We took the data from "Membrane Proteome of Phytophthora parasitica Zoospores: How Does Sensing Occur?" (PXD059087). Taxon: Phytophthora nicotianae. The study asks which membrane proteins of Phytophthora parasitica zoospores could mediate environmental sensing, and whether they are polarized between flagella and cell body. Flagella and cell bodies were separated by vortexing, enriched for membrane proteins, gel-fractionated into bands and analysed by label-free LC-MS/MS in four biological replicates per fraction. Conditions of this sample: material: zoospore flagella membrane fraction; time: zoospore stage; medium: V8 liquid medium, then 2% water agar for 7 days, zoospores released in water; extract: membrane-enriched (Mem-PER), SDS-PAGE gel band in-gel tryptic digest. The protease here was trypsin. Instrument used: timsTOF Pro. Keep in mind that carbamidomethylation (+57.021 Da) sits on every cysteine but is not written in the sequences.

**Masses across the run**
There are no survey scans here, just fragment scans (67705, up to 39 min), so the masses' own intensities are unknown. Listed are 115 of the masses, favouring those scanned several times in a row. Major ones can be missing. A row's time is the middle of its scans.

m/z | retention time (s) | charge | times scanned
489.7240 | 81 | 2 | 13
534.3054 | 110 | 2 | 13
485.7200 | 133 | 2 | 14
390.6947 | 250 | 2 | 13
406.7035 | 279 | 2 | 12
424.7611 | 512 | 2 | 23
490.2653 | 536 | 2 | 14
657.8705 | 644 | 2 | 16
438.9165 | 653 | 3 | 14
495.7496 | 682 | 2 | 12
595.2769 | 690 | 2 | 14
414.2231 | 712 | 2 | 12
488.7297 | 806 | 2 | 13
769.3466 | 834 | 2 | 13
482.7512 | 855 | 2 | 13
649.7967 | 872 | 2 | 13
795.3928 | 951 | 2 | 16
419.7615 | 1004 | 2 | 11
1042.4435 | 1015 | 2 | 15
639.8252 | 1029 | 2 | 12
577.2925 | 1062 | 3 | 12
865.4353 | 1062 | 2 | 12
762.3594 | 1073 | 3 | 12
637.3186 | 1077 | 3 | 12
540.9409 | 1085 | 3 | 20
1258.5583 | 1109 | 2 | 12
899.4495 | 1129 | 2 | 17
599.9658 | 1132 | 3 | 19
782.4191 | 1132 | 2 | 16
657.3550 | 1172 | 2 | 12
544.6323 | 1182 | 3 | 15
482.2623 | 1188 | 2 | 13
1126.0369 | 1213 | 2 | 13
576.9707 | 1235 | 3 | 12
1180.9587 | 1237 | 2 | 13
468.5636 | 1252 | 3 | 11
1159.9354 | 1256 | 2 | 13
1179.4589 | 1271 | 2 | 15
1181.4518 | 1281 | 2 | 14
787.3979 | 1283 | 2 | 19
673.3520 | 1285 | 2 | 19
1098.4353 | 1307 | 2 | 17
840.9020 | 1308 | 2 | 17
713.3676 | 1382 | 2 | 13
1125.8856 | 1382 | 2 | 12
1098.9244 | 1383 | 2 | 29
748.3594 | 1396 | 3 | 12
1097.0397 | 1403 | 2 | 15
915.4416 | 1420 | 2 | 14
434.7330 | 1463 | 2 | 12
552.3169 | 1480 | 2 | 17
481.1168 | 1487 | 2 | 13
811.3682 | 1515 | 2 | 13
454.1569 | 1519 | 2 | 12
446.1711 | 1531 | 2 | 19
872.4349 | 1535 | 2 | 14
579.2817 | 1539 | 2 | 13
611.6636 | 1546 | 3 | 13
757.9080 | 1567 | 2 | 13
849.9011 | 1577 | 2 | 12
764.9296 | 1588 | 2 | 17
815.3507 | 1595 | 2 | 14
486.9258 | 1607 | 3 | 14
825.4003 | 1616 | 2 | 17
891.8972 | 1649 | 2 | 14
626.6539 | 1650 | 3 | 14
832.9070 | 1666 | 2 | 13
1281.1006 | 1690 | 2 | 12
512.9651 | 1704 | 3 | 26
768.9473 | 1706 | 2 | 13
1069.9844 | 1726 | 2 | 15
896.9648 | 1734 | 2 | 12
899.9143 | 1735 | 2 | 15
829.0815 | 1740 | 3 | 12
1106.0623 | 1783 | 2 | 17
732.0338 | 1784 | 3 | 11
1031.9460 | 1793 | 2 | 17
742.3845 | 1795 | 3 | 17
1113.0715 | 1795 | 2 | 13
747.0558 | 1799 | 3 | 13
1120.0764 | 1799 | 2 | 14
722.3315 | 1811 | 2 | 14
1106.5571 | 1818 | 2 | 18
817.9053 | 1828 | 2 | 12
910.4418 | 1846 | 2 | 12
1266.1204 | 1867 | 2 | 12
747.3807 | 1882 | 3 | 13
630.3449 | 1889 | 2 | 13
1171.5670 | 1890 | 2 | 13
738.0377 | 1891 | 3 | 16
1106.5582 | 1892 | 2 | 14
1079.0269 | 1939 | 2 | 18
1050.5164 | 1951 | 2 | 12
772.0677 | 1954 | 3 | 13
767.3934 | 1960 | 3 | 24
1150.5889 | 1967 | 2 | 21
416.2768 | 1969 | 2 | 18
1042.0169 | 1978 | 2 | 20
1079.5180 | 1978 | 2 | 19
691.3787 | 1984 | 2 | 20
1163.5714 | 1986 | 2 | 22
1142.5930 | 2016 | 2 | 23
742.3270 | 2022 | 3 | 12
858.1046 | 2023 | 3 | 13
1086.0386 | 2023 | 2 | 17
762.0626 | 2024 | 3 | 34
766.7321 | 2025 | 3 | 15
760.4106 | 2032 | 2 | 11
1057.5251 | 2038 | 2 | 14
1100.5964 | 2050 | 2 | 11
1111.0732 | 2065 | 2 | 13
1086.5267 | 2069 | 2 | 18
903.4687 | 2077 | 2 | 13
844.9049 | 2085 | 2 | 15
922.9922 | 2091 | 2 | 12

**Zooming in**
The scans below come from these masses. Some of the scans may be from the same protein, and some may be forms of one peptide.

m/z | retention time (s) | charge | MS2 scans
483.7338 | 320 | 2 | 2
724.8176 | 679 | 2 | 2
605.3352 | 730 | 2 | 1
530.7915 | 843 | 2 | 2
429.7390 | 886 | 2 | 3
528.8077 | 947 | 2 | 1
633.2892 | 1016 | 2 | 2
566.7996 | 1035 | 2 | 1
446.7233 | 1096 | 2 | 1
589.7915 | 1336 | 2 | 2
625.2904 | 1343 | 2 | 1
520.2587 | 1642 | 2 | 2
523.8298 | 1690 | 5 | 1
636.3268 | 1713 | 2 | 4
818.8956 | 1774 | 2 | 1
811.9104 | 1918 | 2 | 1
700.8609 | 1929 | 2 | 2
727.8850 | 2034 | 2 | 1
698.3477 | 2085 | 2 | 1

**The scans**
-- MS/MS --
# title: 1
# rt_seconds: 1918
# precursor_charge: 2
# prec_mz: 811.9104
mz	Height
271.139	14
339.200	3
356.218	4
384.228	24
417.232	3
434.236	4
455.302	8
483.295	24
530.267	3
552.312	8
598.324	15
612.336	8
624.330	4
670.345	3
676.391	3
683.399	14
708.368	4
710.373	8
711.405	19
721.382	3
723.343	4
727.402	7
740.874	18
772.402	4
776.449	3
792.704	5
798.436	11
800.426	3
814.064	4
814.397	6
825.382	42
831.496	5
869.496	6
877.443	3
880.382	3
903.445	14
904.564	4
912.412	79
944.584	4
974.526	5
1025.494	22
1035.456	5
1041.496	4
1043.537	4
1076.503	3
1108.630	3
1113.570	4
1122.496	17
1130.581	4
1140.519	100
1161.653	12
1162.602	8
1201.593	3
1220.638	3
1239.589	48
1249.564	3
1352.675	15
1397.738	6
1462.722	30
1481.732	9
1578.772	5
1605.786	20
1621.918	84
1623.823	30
Top candidate: AAQLVDLSDEFASTR
Certainty: 99%
Source protein: Uncharacterized protein (L914_06476, W2NKJ4)
Peak assignments:
mz,ion
271.139,b3
384.228,b4
434.236,y4
455.302,a5
483.295,b5
598.324,b6
711.405,b7
740.874,y13++
798.436,b8
825.382,y7
912.412,y8
1025.494,y9
1122.496,y10-H2O
1140.519,y10
1239.589,y11
1352.675,y12
1462.722,y13-H2O

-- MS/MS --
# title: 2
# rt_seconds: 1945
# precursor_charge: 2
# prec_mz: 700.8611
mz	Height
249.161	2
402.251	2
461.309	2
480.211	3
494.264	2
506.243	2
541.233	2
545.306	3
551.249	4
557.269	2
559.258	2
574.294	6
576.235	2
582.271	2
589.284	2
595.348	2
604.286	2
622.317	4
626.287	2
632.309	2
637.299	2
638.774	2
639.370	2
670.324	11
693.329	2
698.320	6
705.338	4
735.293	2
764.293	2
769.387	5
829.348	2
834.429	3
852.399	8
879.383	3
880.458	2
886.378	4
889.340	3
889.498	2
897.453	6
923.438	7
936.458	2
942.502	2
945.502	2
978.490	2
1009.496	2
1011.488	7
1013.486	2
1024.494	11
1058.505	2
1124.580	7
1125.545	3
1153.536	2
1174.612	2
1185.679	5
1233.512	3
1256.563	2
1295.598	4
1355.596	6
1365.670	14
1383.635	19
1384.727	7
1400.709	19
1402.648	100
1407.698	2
Top candidate: YLLNQFQAFEK
Certainty: 90%
Source protein: Uncharacterized protein (L914_06476, W2NKJ4)
Peak assignments:
mz,ion
249.161,a2
494.264,y4
506.243,y8++
622.317,y5
769.387,y6
897.453,y7
978.490,b8
1011.488,y8
1124.580,y9

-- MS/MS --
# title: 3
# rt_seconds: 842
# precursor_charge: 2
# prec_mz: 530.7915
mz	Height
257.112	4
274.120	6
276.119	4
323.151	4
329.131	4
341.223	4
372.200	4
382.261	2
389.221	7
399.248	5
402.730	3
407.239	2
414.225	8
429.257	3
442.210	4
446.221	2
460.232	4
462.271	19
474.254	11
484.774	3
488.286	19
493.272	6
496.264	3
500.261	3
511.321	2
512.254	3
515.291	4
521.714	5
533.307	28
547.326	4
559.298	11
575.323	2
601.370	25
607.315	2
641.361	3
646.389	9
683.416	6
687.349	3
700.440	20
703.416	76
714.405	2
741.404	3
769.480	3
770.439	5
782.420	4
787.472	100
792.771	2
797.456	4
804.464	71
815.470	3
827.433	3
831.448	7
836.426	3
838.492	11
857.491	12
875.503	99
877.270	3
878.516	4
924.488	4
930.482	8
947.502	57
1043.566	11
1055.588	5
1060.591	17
Top candidate: ICSVLVQNK
Certainty: 90%
Source protein: Ras-related protein Rab-23 (AM587_10012042, A0A0W8CA01)
Peak assignments:
mz,ion
274.120,b2
341.223,internal LVQ
389.221,y3
442.210,b4-H2O
474.254,y8++
488.286,y4
601.370,y5
683.416,y6-NH3
700.440,y6
770.439,y7-NH3
782.420,b7-H2O
787.472,y7
930.482,y8-NH3
947.502,y8
1060.591,prec

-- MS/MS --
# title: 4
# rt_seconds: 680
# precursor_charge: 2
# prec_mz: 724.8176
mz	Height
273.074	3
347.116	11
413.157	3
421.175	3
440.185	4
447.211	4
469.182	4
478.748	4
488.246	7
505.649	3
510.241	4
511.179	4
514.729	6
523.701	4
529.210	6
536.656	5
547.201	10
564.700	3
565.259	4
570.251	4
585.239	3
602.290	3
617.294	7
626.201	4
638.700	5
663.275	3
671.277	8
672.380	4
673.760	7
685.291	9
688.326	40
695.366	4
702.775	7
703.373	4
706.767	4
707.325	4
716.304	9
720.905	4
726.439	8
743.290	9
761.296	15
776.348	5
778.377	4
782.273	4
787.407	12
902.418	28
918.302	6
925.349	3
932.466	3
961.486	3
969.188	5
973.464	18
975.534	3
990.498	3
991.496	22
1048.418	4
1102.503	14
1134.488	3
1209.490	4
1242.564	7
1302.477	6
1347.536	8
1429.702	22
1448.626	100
Top candidate: DSGSEADVAEESPR
Certainty: 99%
Source protein: Ras-related protein Rab-23 (AM587_10012042, A0A0W8CA01)
Peak assignments:
mz,ion
347.116,b4
488.246,y4
547.201,b6
617.294,y5
688.326,y6
716.304,prec-NH3++
743.290,b8-H2O
761.296,b8
787.407,y7
902.418,y8
973.464,y9
1102.503,y10

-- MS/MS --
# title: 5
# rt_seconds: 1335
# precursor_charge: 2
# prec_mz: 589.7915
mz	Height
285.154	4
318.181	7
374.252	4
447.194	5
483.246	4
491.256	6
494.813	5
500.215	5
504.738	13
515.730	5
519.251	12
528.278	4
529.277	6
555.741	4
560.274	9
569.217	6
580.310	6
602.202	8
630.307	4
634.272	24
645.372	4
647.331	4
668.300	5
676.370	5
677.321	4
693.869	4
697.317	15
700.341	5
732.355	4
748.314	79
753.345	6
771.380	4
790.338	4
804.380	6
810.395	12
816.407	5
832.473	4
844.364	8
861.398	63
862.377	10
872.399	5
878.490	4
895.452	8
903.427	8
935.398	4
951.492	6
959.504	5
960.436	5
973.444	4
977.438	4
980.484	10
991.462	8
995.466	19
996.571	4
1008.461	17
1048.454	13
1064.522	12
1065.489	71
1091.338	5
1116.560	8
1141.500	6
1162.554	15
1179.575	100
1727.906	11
Top candidate: IGFLNDGADEK
Certainty: 99%
Source protein: CAMK/CAMKL/AMPK protein kinase (L914_03420, W2NWV4)
Peak assignments:
mz,ion
318.181,b3
504.738,y9++
519.251,y5
528.278,b5-NH3
634.272,y6
700.341,b7-NH3
748.314,y7
771.380,b8-NH3
844.364,y8-NH3
861.398,y8
903.427,b9
1008.461,y9
1048.454,y10-NH3
1065.489,y10

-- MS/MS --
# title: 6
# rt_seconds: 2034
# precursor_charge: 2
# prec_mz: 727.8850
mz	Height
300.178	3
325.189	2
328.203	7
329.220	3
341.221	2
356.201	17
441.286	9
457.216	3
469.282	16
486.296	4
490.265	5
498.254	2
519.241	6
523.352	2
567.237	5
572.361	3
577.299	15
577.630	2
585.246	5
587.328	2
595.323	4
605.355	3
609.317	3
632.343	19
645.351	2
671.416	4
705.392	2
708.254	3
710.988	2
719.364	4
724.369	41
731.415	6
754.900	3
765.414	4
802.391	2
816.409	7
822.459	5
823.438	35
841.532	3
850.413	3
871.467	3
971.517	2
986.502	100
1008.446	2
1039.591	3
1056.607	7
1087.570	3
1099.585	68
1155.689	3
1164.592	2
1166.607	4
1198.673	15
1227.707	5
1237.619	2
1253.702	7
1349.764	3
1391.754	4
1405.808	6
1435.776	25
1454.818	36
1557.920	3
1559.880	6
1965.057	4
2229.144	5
Top candidate: GAGAVIYVFSTVDR
Certainty: 90%
Source protein: Ras-related protein Rab-23 (AM587_10012042, A0A0W8CA01)
Peak assignments:
mz,ion
341.221,internal GAVI
441.286,a6
469.282,b6
490.265,y4
577.299,y5
632.343,b7
724.369,y6
731.415,b8
823.438,y7
986.502,y8
1099.585,y9

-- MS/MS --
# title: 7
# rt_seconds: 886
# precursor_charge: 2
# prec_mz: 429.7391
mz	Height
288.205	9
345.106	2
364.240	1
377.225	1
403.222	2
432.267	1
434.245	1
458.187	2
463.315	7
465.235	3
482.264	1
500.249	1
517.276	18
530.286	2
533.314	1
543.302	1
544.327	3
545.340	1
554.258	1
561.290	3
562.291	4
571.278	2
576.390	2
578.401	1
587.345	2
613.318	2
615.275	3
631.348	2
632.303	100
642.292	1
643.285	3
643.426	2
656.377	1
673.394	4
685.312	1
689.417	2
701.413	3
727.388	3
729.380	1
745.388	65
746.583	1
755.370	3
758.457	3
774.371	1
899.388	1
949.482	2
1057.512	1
Top candidate: LLDNDIR
Certainty: 99%
Source protein: 26S protease regulatory subunit 6A (AM587_10014379, W2HLE1)
Peak assignments:
mz,ion
288.205,y2
345.106,internal DND
500.249,y4-NH3
517.276,y4
571.278,b5
615.275,y5-NH3
632.303,y5
745.388,y6

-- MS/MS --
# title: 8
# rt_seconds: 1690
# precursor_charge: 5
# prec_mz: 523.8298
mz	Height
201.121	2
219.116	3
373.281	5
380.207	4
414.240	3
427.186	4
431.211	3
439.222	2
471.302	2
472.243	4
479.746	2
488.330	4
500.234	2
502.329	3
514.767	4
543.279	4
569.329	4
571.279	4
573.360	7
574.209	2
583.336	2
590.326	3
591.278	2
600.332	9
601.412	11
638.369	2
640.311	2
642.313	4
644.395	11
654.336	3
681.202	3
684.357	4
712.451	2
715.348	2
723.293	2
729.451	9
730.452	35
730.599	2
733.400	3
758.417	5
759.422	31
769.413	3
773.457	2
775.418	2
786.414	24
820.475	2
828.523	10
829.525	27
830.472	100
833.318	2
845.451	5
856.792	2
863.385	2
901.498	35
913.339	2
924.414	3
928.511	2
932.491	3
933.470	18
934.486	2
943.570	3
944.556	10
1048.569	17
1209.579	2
Top candidate: unidentified

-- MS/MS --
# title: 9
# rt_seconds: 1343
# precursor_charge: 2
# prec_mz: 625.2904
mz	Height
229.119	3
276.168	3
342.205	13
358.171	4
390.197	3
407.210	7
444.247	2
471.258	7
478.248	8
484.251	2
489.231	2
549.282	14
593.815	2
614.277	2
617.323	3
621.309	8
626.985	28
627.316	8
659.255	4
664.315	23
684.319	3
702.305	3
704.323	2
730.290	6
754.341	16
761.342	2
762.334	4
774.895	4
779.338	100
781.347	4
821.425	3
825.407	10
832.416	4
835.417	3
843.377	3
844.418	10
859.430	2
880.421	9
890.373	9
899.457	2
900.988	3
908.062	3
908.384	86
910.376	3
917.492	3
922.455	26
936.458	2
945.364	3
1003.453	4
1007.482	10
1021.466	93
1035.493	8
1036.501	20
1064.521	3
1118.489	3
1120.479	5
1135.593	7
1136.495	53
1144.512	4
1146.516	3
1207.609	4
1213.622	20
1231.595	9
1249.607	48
Top candidate: IDLEDDAAMTR
Certainty: 99%
Source protein: Ras-related protein Rab-23 (AM587_10012042, A0A0W8CA01)
Peak assignments:
mz,ion
229.119,b2
276.168,y2
342.205,b3
407.210,y3
478.248,y4
549.282,y5
664.315,y6
779.338,y7
843.377,b8
890.373,y8-H2O
908.384,y8
1003.453,y9-H2O
1021.466,y9
1118.489,y10-H2O
1136.495,y10

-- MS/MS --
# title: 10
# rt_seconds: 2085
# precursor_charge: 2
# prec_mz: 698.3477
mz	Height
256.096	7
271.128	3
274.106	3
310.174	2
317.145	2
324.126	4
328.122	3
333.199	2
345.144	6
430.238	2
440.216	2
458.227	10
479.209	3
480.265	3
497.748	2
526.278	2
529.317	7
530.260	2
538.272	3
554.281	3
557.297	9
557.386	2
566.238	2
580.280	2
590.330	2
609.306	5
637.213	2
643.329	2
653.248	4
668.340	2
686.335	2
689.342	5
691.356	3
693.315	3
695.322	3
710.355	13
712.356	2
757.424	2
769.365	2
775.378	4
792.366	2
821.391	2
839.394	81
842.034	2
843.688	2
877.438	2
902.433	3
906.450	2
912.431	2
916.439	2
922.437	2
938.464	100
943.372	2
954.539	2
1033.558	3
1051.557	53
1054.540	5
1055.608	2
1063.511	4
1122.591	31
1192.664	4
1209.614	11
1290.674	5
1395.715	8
Top candidate: DASALVETEFWK
Certainty: 99%
Source protein: CAMK/CAMKL/AMPK protein kinase (L914_03420, W2NWV4)
Peak assignments:
mz,ion
256.096,b3-H2O
274.106,b3
317.145,a4
333.199,y2
345.144,b4
440.216,b5-H2O
458.227,b5
480.265,y3
526.278,y8++
557.297,b6
609.306,y4
668.340,b7-H2O
686.335,b7
689.342,prec-H2O++
693.315,y5-NH3
710.355,y5
769.365,b8-H2O
821.391,y6-H2O
839.394,y6
916.439,b9
938.464,y7
1033.558,y8-H2O
1051.557,y8
1063.511,b10
1122.591,y9
1209.614,y10

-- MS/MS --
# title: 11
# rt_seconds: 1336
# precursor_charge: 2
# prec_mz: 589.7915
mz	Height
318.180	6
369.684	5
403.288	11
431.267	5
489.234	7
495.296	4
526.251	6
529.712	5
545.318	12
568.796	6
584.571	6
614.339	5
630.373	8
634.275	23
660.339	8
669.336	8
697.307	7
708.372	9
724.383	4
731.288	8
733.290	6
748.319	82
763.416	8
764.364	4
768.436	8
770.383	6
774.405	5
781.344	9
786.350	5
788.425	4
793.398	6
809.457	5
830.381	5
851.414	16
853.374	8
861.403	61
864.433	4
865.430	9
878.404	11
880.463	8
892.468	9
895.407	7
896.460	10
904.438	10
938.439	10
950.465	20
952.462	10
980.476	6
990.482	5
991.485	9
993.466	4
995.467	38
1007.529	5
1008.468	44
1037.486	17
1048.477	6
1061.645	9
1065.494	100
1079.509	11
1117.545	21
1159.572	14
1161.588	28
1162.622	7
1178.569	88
Same precursor as scan 5 and at about the same time. Recurring here: that scan's b3, y6, y7, y8, y9 and y10.
Top candidate: IGFLNDGADEK
Certainty: 99%
Source protein: CAMK/CAMKL/AMPK protein kinase (L914_03420, W2NWV4)
Peak assignments:
mz,ion
318.180,b3
431.267,b4
545.318,b5
634.275,y6
660.339,b6
731.288,y7-NH3
748.319,y7
770.383,b8-H2O
861.403,y8
1008.468,y9
1048.477,y10-NH3
1065.494,y10

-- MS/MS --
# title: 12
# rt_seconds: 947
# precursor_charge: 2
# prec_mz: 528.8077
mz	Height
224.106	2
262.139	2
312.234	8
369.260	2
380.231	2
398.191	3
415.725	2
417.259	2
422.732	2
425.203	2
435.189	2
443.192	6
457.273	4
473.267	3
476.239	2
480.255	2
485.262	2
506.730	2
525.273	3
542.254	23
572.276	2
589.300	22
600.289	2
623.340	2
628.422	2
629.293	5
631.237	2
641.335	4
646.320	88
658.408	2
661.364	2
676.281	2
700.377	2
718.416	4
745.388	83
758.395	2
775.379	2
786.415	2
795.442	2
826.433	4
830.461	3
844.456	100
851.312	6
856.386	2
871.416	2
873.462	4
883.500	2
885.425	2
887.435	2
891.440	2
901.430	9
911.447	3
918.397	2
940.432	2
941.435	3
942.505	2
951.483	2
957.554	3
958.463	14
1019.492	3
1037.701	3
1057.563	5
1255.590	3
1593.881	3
Top candidate: VIVVGN[Deamidated]GNVGK
Certainty: 45%
Alternative assignments: VIVVGNGN[Deamidated]VGK, probability 35%
Source protein: Ras-related protein Rab-23 (AM587_10012042, A0A0W8CA01), if the peptide is right
Peak assignments (best match):
mz,ion
312.234,b3
422.732,y9++
572.276,y6-NH3
589.300,y6
623.340,b7-NH3
629.293,y7-NH3
646.320,y7
745.388,y8
844.456,y9
957.554,y10

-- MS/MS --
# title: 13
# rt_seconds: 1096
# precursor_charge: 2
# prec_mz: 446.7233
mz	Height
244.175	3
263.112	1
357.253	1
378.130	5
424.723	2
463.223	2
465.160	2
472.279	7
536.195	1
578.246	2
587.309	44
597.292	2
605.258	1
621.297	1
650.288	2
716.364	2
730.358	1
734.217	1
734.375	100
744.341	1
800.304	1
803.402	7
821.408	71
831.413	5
Top candidate: ASFDDLPK
Certainty: 99%
Source protein: Ras-related protein Rab-23 (AM587_10012042, A0A0W8CA01)
Peak assignments:
mz,ion
357.253,y3
378.130,internal FDD
472.279,y4
536.195,b5
587.309,y5
716.364,y6-H2O
734.375,y6
803.402,y7-H2O
821.408,y7

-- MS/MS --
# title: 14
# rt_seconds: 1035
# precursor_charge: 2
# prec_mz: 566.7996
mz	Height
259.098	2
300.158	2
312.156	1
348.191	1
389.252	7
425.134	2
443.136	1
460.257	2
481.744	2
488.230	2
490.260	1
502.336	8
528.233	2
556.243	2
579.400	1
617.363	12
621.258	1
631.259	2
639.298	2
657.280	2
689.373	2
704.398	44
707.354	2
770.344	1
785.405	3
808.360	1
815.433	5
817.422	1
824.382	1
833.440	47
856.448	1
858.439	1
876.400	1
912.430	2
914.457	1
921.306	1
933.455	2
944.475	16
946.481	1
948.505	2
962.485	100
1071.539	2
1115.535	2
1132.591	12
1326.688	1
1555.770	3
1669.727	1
Top candidate: AVEESDITLR
Certainty: 99%
Source protein: CAMK/CAMKL/AMPK protein kinase (L914_03420, W2NWV4)
Peak assignments:
mz,ion
300.158,b3
389.252,y3
481.744,y8++
502.336,y4
617.363,y5
631.259,b6
704.398,y6
815.433,y7-H2O
833.440,y7
944.475,y8-H2O
962.485,y8
1132.591,prec

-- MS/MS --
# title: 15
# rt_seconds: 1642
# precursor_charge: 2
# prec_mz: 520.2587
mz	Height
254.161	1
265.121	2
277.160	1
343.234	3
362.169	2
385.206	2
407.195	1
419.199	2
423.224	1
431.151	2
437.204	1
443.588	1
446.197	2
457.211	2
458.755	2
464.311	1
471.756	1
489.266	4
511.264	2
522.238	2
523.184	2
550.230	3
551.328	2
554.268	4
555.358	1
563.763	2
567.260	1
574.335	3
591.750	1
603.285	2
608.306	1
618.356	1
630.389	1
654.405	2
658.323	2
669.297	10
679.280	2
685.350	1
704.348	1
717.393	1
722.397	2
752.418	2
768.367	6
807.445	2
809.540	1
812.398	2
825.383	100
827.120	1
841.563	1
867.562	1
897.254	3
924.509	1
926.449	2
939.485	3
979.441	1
Top candidate: TIGVDFMEK
Certainty: 98%
Source protein: Ras-related protein Rab-23 (AM587_10012042, A0A0W8CA01)
Peak assignments:
mz,ion
407.195,y3
511.264,prec-H2O++
554.268,y4
669.297,y5
768.367,y6
825.383,y7

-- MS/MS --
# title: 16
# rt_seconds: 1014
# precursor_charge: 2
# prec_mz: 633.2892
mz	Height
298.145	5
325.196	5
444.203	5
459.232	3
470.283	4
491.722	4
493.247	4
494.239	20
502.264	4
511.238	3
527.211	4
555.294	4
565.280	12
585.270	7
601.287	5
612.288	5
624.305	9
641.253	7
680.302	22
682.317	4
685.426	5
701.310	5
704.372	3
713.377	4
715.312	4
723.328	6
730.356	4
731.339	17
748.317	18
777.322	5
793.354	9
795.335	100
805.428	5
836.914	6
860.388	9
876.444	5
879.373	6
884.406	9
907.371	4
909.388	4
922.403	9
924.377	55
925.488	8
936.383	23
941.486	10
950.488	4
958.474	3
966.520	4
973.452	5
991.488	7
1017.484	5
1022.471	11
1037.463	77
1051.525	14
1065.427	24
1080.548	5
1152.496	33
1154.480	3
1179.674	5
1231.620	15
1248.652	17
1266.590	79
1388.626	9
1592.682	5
Compared with scan 9, the neutral mass is about 16.00 Da heavier. Shifted by that mass: that scan's y4 to 494.239, y5 to 565.280, y6 to 680.302, y7 to 795.335, y8 to 924.377.
Top candidate: IDLEDDAAM[Oxidation]TR
Certainty: 99%
Source protein: Ras-related protein Rab-23 (AM587_10012042, A0A0W8CA01)
Peak assignments:
mz,ion
494.239,y4
565.280,y5
680.302,y6
701.310,b6
731.339,y7-CH4SO
777.322,y7-H2O
795.335,y7
924.377,y8
1037.463,y9
1152.496,y10

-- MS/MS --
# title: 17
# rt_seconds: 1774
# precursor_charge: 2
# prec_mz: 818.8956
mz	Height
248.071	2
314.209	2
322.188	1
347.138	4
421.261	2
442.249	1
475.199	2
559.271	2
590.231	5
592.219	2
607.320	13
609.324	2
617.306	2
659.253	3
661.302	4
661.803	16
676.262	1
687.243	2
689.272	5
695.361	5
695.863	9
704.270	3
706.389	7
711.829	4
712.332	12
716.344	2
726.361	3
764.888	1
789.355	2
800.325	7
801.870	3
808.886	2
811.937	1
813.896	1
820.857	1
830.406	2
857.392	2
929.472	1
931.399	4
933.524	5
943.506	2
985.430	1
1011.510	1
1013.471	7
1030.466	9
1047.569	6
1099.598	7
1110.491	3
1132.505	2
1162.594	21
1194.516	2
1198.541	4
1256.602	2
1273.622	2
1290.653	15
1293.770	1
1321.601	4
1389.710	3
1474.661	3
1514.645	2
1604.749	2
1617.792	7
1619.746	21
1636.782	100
Top candidate: SCVQDNINVGEVFR
Certainty: 99%
Source protein: Ras-related protein Rab-23 (AM587_10012042, A0A0W8CA01)
Peak assignments:
mz,ion
248.071,b2
322.188,y2
347.138,b3
421.261,y3
475.199,b4
590.231,b5
607.320,y5
687.243,b6-NH3
695.361,y12++
704.270,b6
706.389,y6
800.325,b7-NH3
931.399,b8
933.524,y8
1030.466,b9
1047.569,y9
1162.594,y10
1273.622,y11-NH3
1290.653,y11
1389.710,y12
1636.782,prec

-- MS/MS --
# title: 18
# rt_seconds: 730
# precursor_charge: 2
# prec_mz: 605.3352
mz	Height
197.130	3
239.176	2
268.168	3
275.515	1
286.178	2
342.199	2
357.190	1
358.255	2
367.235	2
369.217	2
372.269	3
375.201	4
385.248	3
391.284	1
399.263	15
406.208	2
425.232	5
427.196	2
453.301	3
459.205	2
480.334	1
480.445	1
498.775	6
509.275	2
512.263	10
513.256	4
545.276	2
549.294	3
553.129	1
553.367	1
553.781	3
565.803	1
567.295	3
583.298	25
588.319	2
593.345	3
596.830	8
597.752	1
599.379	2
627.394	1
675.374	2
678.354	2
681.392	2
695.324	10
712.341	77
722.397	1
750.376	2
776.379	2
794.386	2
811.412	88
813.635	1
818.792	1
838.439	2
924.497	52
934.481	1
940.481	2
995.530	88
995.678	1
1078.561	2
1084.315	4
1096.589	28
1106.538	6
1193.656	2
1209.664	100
Top candidate: LTALVEAHAER
Certainty: 99%
Source protein: Uncharacterized protein (L914_06476, W2NKJ4)
Peak assignments:
mz,ion
197.130,b2-H2O
268.168,b3-H2O
286.178,b3
357.190,y3-H2O
375.201,y3
385.248,internal TALV
399.263,b4
406.208,y7++
509.275,b10-H2O++
512.263,y4
583.298,y5
712.341,y6
794.386,y7-NH3
811.412,y7
924.497,y8
995.530,y9
1078.561,y10-H2O
1096.589,y10
1209.664,prec

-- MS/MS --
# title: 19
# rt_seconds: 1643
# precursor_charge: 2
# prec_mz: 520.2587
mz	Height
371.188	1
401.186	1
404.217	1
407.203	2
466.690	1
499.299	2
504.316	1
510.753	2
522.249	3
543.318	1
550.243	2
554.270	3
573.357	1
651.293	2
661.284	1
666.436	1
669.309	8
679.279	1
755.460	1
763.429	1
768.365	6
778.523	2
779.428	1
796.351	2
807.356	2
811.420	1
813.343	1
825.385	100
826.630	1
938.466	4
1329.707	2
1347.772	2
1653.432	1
Same precursor as scan 15 and at about the same time. Recurring here: scan 15's y3, y4, y5, y6 and y7.
Top candidate: TIGVDFMEK
Certainty: 99%
Source protein: Ras-related protein Rab-23 (AM587_10012042, A0A0W8CA01)
Peak assignments:
mz,ion
407.203,y3
554.270,y4
651.293,y5-H2O
669.309,y5
768.365,y6
825.385,y7
938.466,y8

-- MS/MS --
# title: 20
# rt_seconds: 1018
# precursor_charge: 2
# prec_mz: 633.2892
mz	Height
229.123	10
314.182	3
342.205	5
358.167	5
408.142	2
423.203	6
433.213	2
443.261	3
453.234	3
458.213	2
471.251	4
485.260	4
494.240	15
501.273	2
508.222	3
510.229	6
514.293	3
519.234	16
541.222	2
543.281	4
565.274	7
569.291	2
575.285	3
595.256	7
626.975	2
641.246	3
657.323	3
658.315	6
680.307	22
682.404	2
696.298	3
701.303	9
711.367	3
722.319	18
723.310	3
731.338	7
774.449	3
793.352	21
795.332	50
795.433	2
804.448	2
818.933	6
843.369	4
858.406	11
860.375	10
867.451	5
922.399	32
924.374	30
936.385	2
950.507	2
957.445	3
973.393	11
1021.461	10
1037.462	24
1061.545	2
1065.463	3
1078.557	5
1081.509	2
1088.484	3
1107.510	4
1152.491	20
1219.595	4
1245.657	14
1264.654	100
The same precursor as scan 16 and at about the same time. Recurring here: scan 16's b6, y4, y5, y6, y7, y8, y9 and y10.
Top candidate: IDLEDDAAM[Oxidation]TR
Certainty: 99%
Source protein: Ras-related protein Rab-23 (AM587_10012042, A0A0W8CA01)
Peak assignments:
mz,ion
342.205,b3
423.203,y3
453.234,b4-H2O
471.251,b4
494.240,y4
510.229,y9-H2O++
519.234,y9++
565.274,y5
680.307,y6
701.303,b6
731.338,y7-CH4SO
795.332,y7
843.369,b8
860.375,y8-CH4SO
924.374,y8
1037.462,y9
1088.484,y10-CH4SO
1152.491,y10

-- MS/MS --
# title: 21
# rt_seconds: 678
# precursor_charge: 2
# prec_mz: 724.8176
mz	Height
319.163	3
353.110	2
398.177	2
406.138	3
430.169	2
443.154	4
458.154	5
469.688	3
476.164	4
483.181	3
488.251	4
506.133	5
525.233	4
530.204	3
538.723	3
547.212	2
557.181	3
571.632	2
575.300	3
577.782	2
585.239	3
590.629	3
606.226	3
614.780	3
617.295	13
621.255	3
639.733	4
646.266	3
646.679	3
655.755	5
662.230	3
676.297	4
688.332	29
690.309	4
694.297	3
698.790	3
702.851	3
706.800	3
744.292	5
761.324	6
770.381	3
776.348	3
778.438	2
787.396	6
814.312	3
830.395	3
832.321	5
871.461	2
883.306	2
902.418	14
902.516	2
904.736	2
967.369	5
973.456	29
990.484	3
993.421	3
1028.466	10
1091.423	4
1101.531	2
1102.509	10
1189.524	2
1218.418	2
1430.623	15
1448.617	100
The same precursor as scan 4 and at about the same time. Recurring here: that scan's y4, y5, y6, y7, y8, y9 and y10.
Top candidate: DSGSEADVAEESPR
Certainty: 99%
Source protein: Ras-related protein Rab-23 (AM587_10012042, A0A0W8CA01)
Peak assignments:
mz,ion
458.154,b5-H2O
476.164,b5
488.251,y4
614.780,y12-H2O++
617.295,y5
662.230,b7
688.332,y6
770.381,y7-NH3
787.396,y7
814.312,b9-H2O
832.321,b9
902.418,y8
973.456,y9
1102.509,y10
1189.524,y11
1448.617,prec

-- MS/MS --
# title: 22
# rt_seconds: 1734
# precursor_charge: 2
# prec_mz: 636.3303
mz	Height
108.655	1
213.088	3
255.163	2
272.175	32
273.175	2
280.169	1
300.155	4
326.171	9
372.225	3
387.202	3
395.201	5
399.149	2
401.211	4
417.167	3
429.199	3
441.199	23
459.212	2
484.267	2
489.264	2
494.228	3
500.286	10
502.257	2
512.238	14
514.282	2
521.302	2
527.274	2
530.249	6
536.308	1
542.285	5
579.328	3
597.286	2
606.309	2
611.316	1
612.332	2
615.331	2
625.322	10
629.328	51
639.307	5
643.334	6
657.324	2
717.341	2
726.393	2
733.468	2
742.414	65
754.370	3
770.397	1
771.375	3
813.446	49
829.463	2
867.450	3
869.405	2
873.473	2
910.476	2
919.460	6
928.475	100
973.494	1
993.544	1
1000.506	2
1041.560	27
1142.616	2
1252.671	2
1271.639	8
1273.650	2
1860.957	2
Top candidate: ETIDALELDPR
Certainty: 99%
Source protein: Uncharacterized protein (L914_06476, W2NKJ4)
Peak assignments:
mz,ion
213.088,b2-H2O
272.175,y2
300.155,internal IDA
326.171,b3-H2O
387.202,y3
429.199,internal DALE
441.199,b4-H2O
459.212,b4
500.286,y4
502.257,a5
512.238,b5-H2O
530.249,b5
611.316,y5-H2O
625.322,b6-H2O
629.328,y5
643.334,b6
742.414,y6
754.370,b7-H2O
813.446,y7
867.450,b8-H2O
910.476,y8-H2O
928.475,y8
1041.560,y9
1142.616,y10

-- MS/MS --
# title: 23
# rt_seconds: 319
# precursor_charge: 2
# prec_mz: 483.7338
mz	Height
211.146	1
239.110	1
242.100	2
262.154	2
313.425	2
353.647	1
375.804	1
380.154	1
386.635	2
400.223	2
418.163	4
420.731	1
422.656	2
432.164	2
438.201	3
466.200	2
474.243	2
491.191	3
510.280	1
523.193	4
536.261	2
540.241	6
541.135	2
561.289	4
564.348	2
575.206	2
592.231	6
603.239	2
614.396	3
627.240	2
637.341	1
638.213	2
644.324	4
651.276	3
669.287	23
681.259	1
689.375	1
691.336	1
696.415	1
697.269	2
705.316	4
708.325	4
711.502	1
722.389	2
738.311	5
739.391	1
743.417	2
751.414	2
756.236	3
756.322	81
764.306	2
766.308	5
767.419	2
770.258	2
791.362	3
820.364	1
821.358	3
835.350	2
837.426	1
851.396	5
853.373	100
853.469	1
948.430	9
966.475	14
Top candidate: LPSEYDSR
Certainty: 99%
Source protein: 26S protease regulatory subunit 6A (AM587_10014379, W2HLE1)
Peak assignments:
mz,ion
211.146,b2
262.154,y2
540.241,y4
592.231,internal PSEYD
651.276,y5-H2O
669.287,y5
705.316,b6
738.311,y6-H2O
756.322,y6
835.350,y7-H2O
853.373,y7

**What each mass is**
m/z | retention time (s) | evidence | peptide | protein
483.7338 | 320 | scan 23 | LPSEYDSR | 26S protease regulatory subunit 6A (W2HLE1)
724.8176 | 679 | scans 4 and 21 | DSGSEADVAEESPR | Ras-related protein Rab-23 (A0A0W8CA01)
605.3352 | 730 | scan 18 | LTALVEAHAER | Uncharacterized protein (W2NKJ4)
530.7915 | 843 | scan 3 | ICSVLVQNK | Ras-related protein Rab-23 (A0A0W8CA01)
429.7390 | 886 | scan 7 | LLDNDIR | 26S protease regulatory subunit 6A (W2HLE1)
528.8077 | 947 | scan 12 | VIVVGN[Deamidated]GNVGK (only a guess) | Ras-related protein Rab-23 (A0A0W8CA01), if the peptide is right
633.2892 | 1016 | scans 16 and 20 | IDLEDDAAM[Oxidation]TR | Ras-related protein Rab-23 (A0A0W8CA01)
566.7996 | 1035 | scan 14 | AVEESDITLR | CAMK/CAMKL/AMPK protein kinase (W2NWV4)
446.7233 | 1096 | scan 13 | ASFDDLPK | Ras-related protein Rab-23 (A0A0W8CA01)
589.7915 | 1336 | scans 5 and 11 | IGFLNDGADEK | CAMK/CAMKL/AMPK protein kinase (W2NWV4)
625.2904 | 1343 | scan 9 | IDLEDDAAMTR | Ras-related protein Rab-23 (A0A0W8CA01)
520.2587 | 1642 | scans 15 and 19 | TIGVDFMEK | Ras-related protein Rab-23 (A0A0W8CA01)
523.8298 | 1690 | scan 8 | unlabelled | -
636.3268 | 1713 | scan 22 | ETIDALELDPR | Uncharacterized protein (W2NKJ4)
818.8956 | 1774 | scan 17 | SCVQDNINVGEVFR | Ras-related protein Rab-23 (A0A0W8CA01)
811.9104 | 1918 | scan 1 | AAQLVDLSDEFASTR | Uncharacterized protein (W2NKJ4)
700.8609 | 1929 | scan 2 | YLLNQFQAFEK | Uncharacterized protein (W2NKJ4)
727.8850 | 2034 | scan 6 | GAGAVIYVFSTVDR | Ras-related protein Rab-23 (A0A0W8CA01)
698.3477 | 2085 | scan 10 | DASALVETEFWK | CAMK/CAMKL/AMPK protein kinase (W2NWV4)

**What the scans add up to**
- Scans 1, 2, 18 and 22: 4 peptides of Uncharacterized protein (L914_06476, W2NKJ4). These scans cover residues 110-124, 170-180, 255-265 and 421-431 of its 634 residues.
- Scans 3, 4, 6, 9, 13, 15, 16, 17, 19, 20 and 21: 7 peptides of Ras-related protein Rab-23 (AM587_10012042, A0A0W8CA01). These scans cover residues 113-121, 155-176, 188-207, 224-237 and 358-371 of its 420 residues. Scan 12 may belong here too.
- Scans 5, 10, 11 and 14: 3 peptides of CAMK/CAMKL/AMPK protein kinase (L914_03420, W2NWV4). These scans cover residues 652-661, 738-749 and 785-795 of its 825 residues.
- Scans 7 and 23: 2 peptides of 26S protease regulatory subunit 6A (AM587_10014379, W2HLE1). These scans cover residues 34-40 and 151-158 of its 433 residues.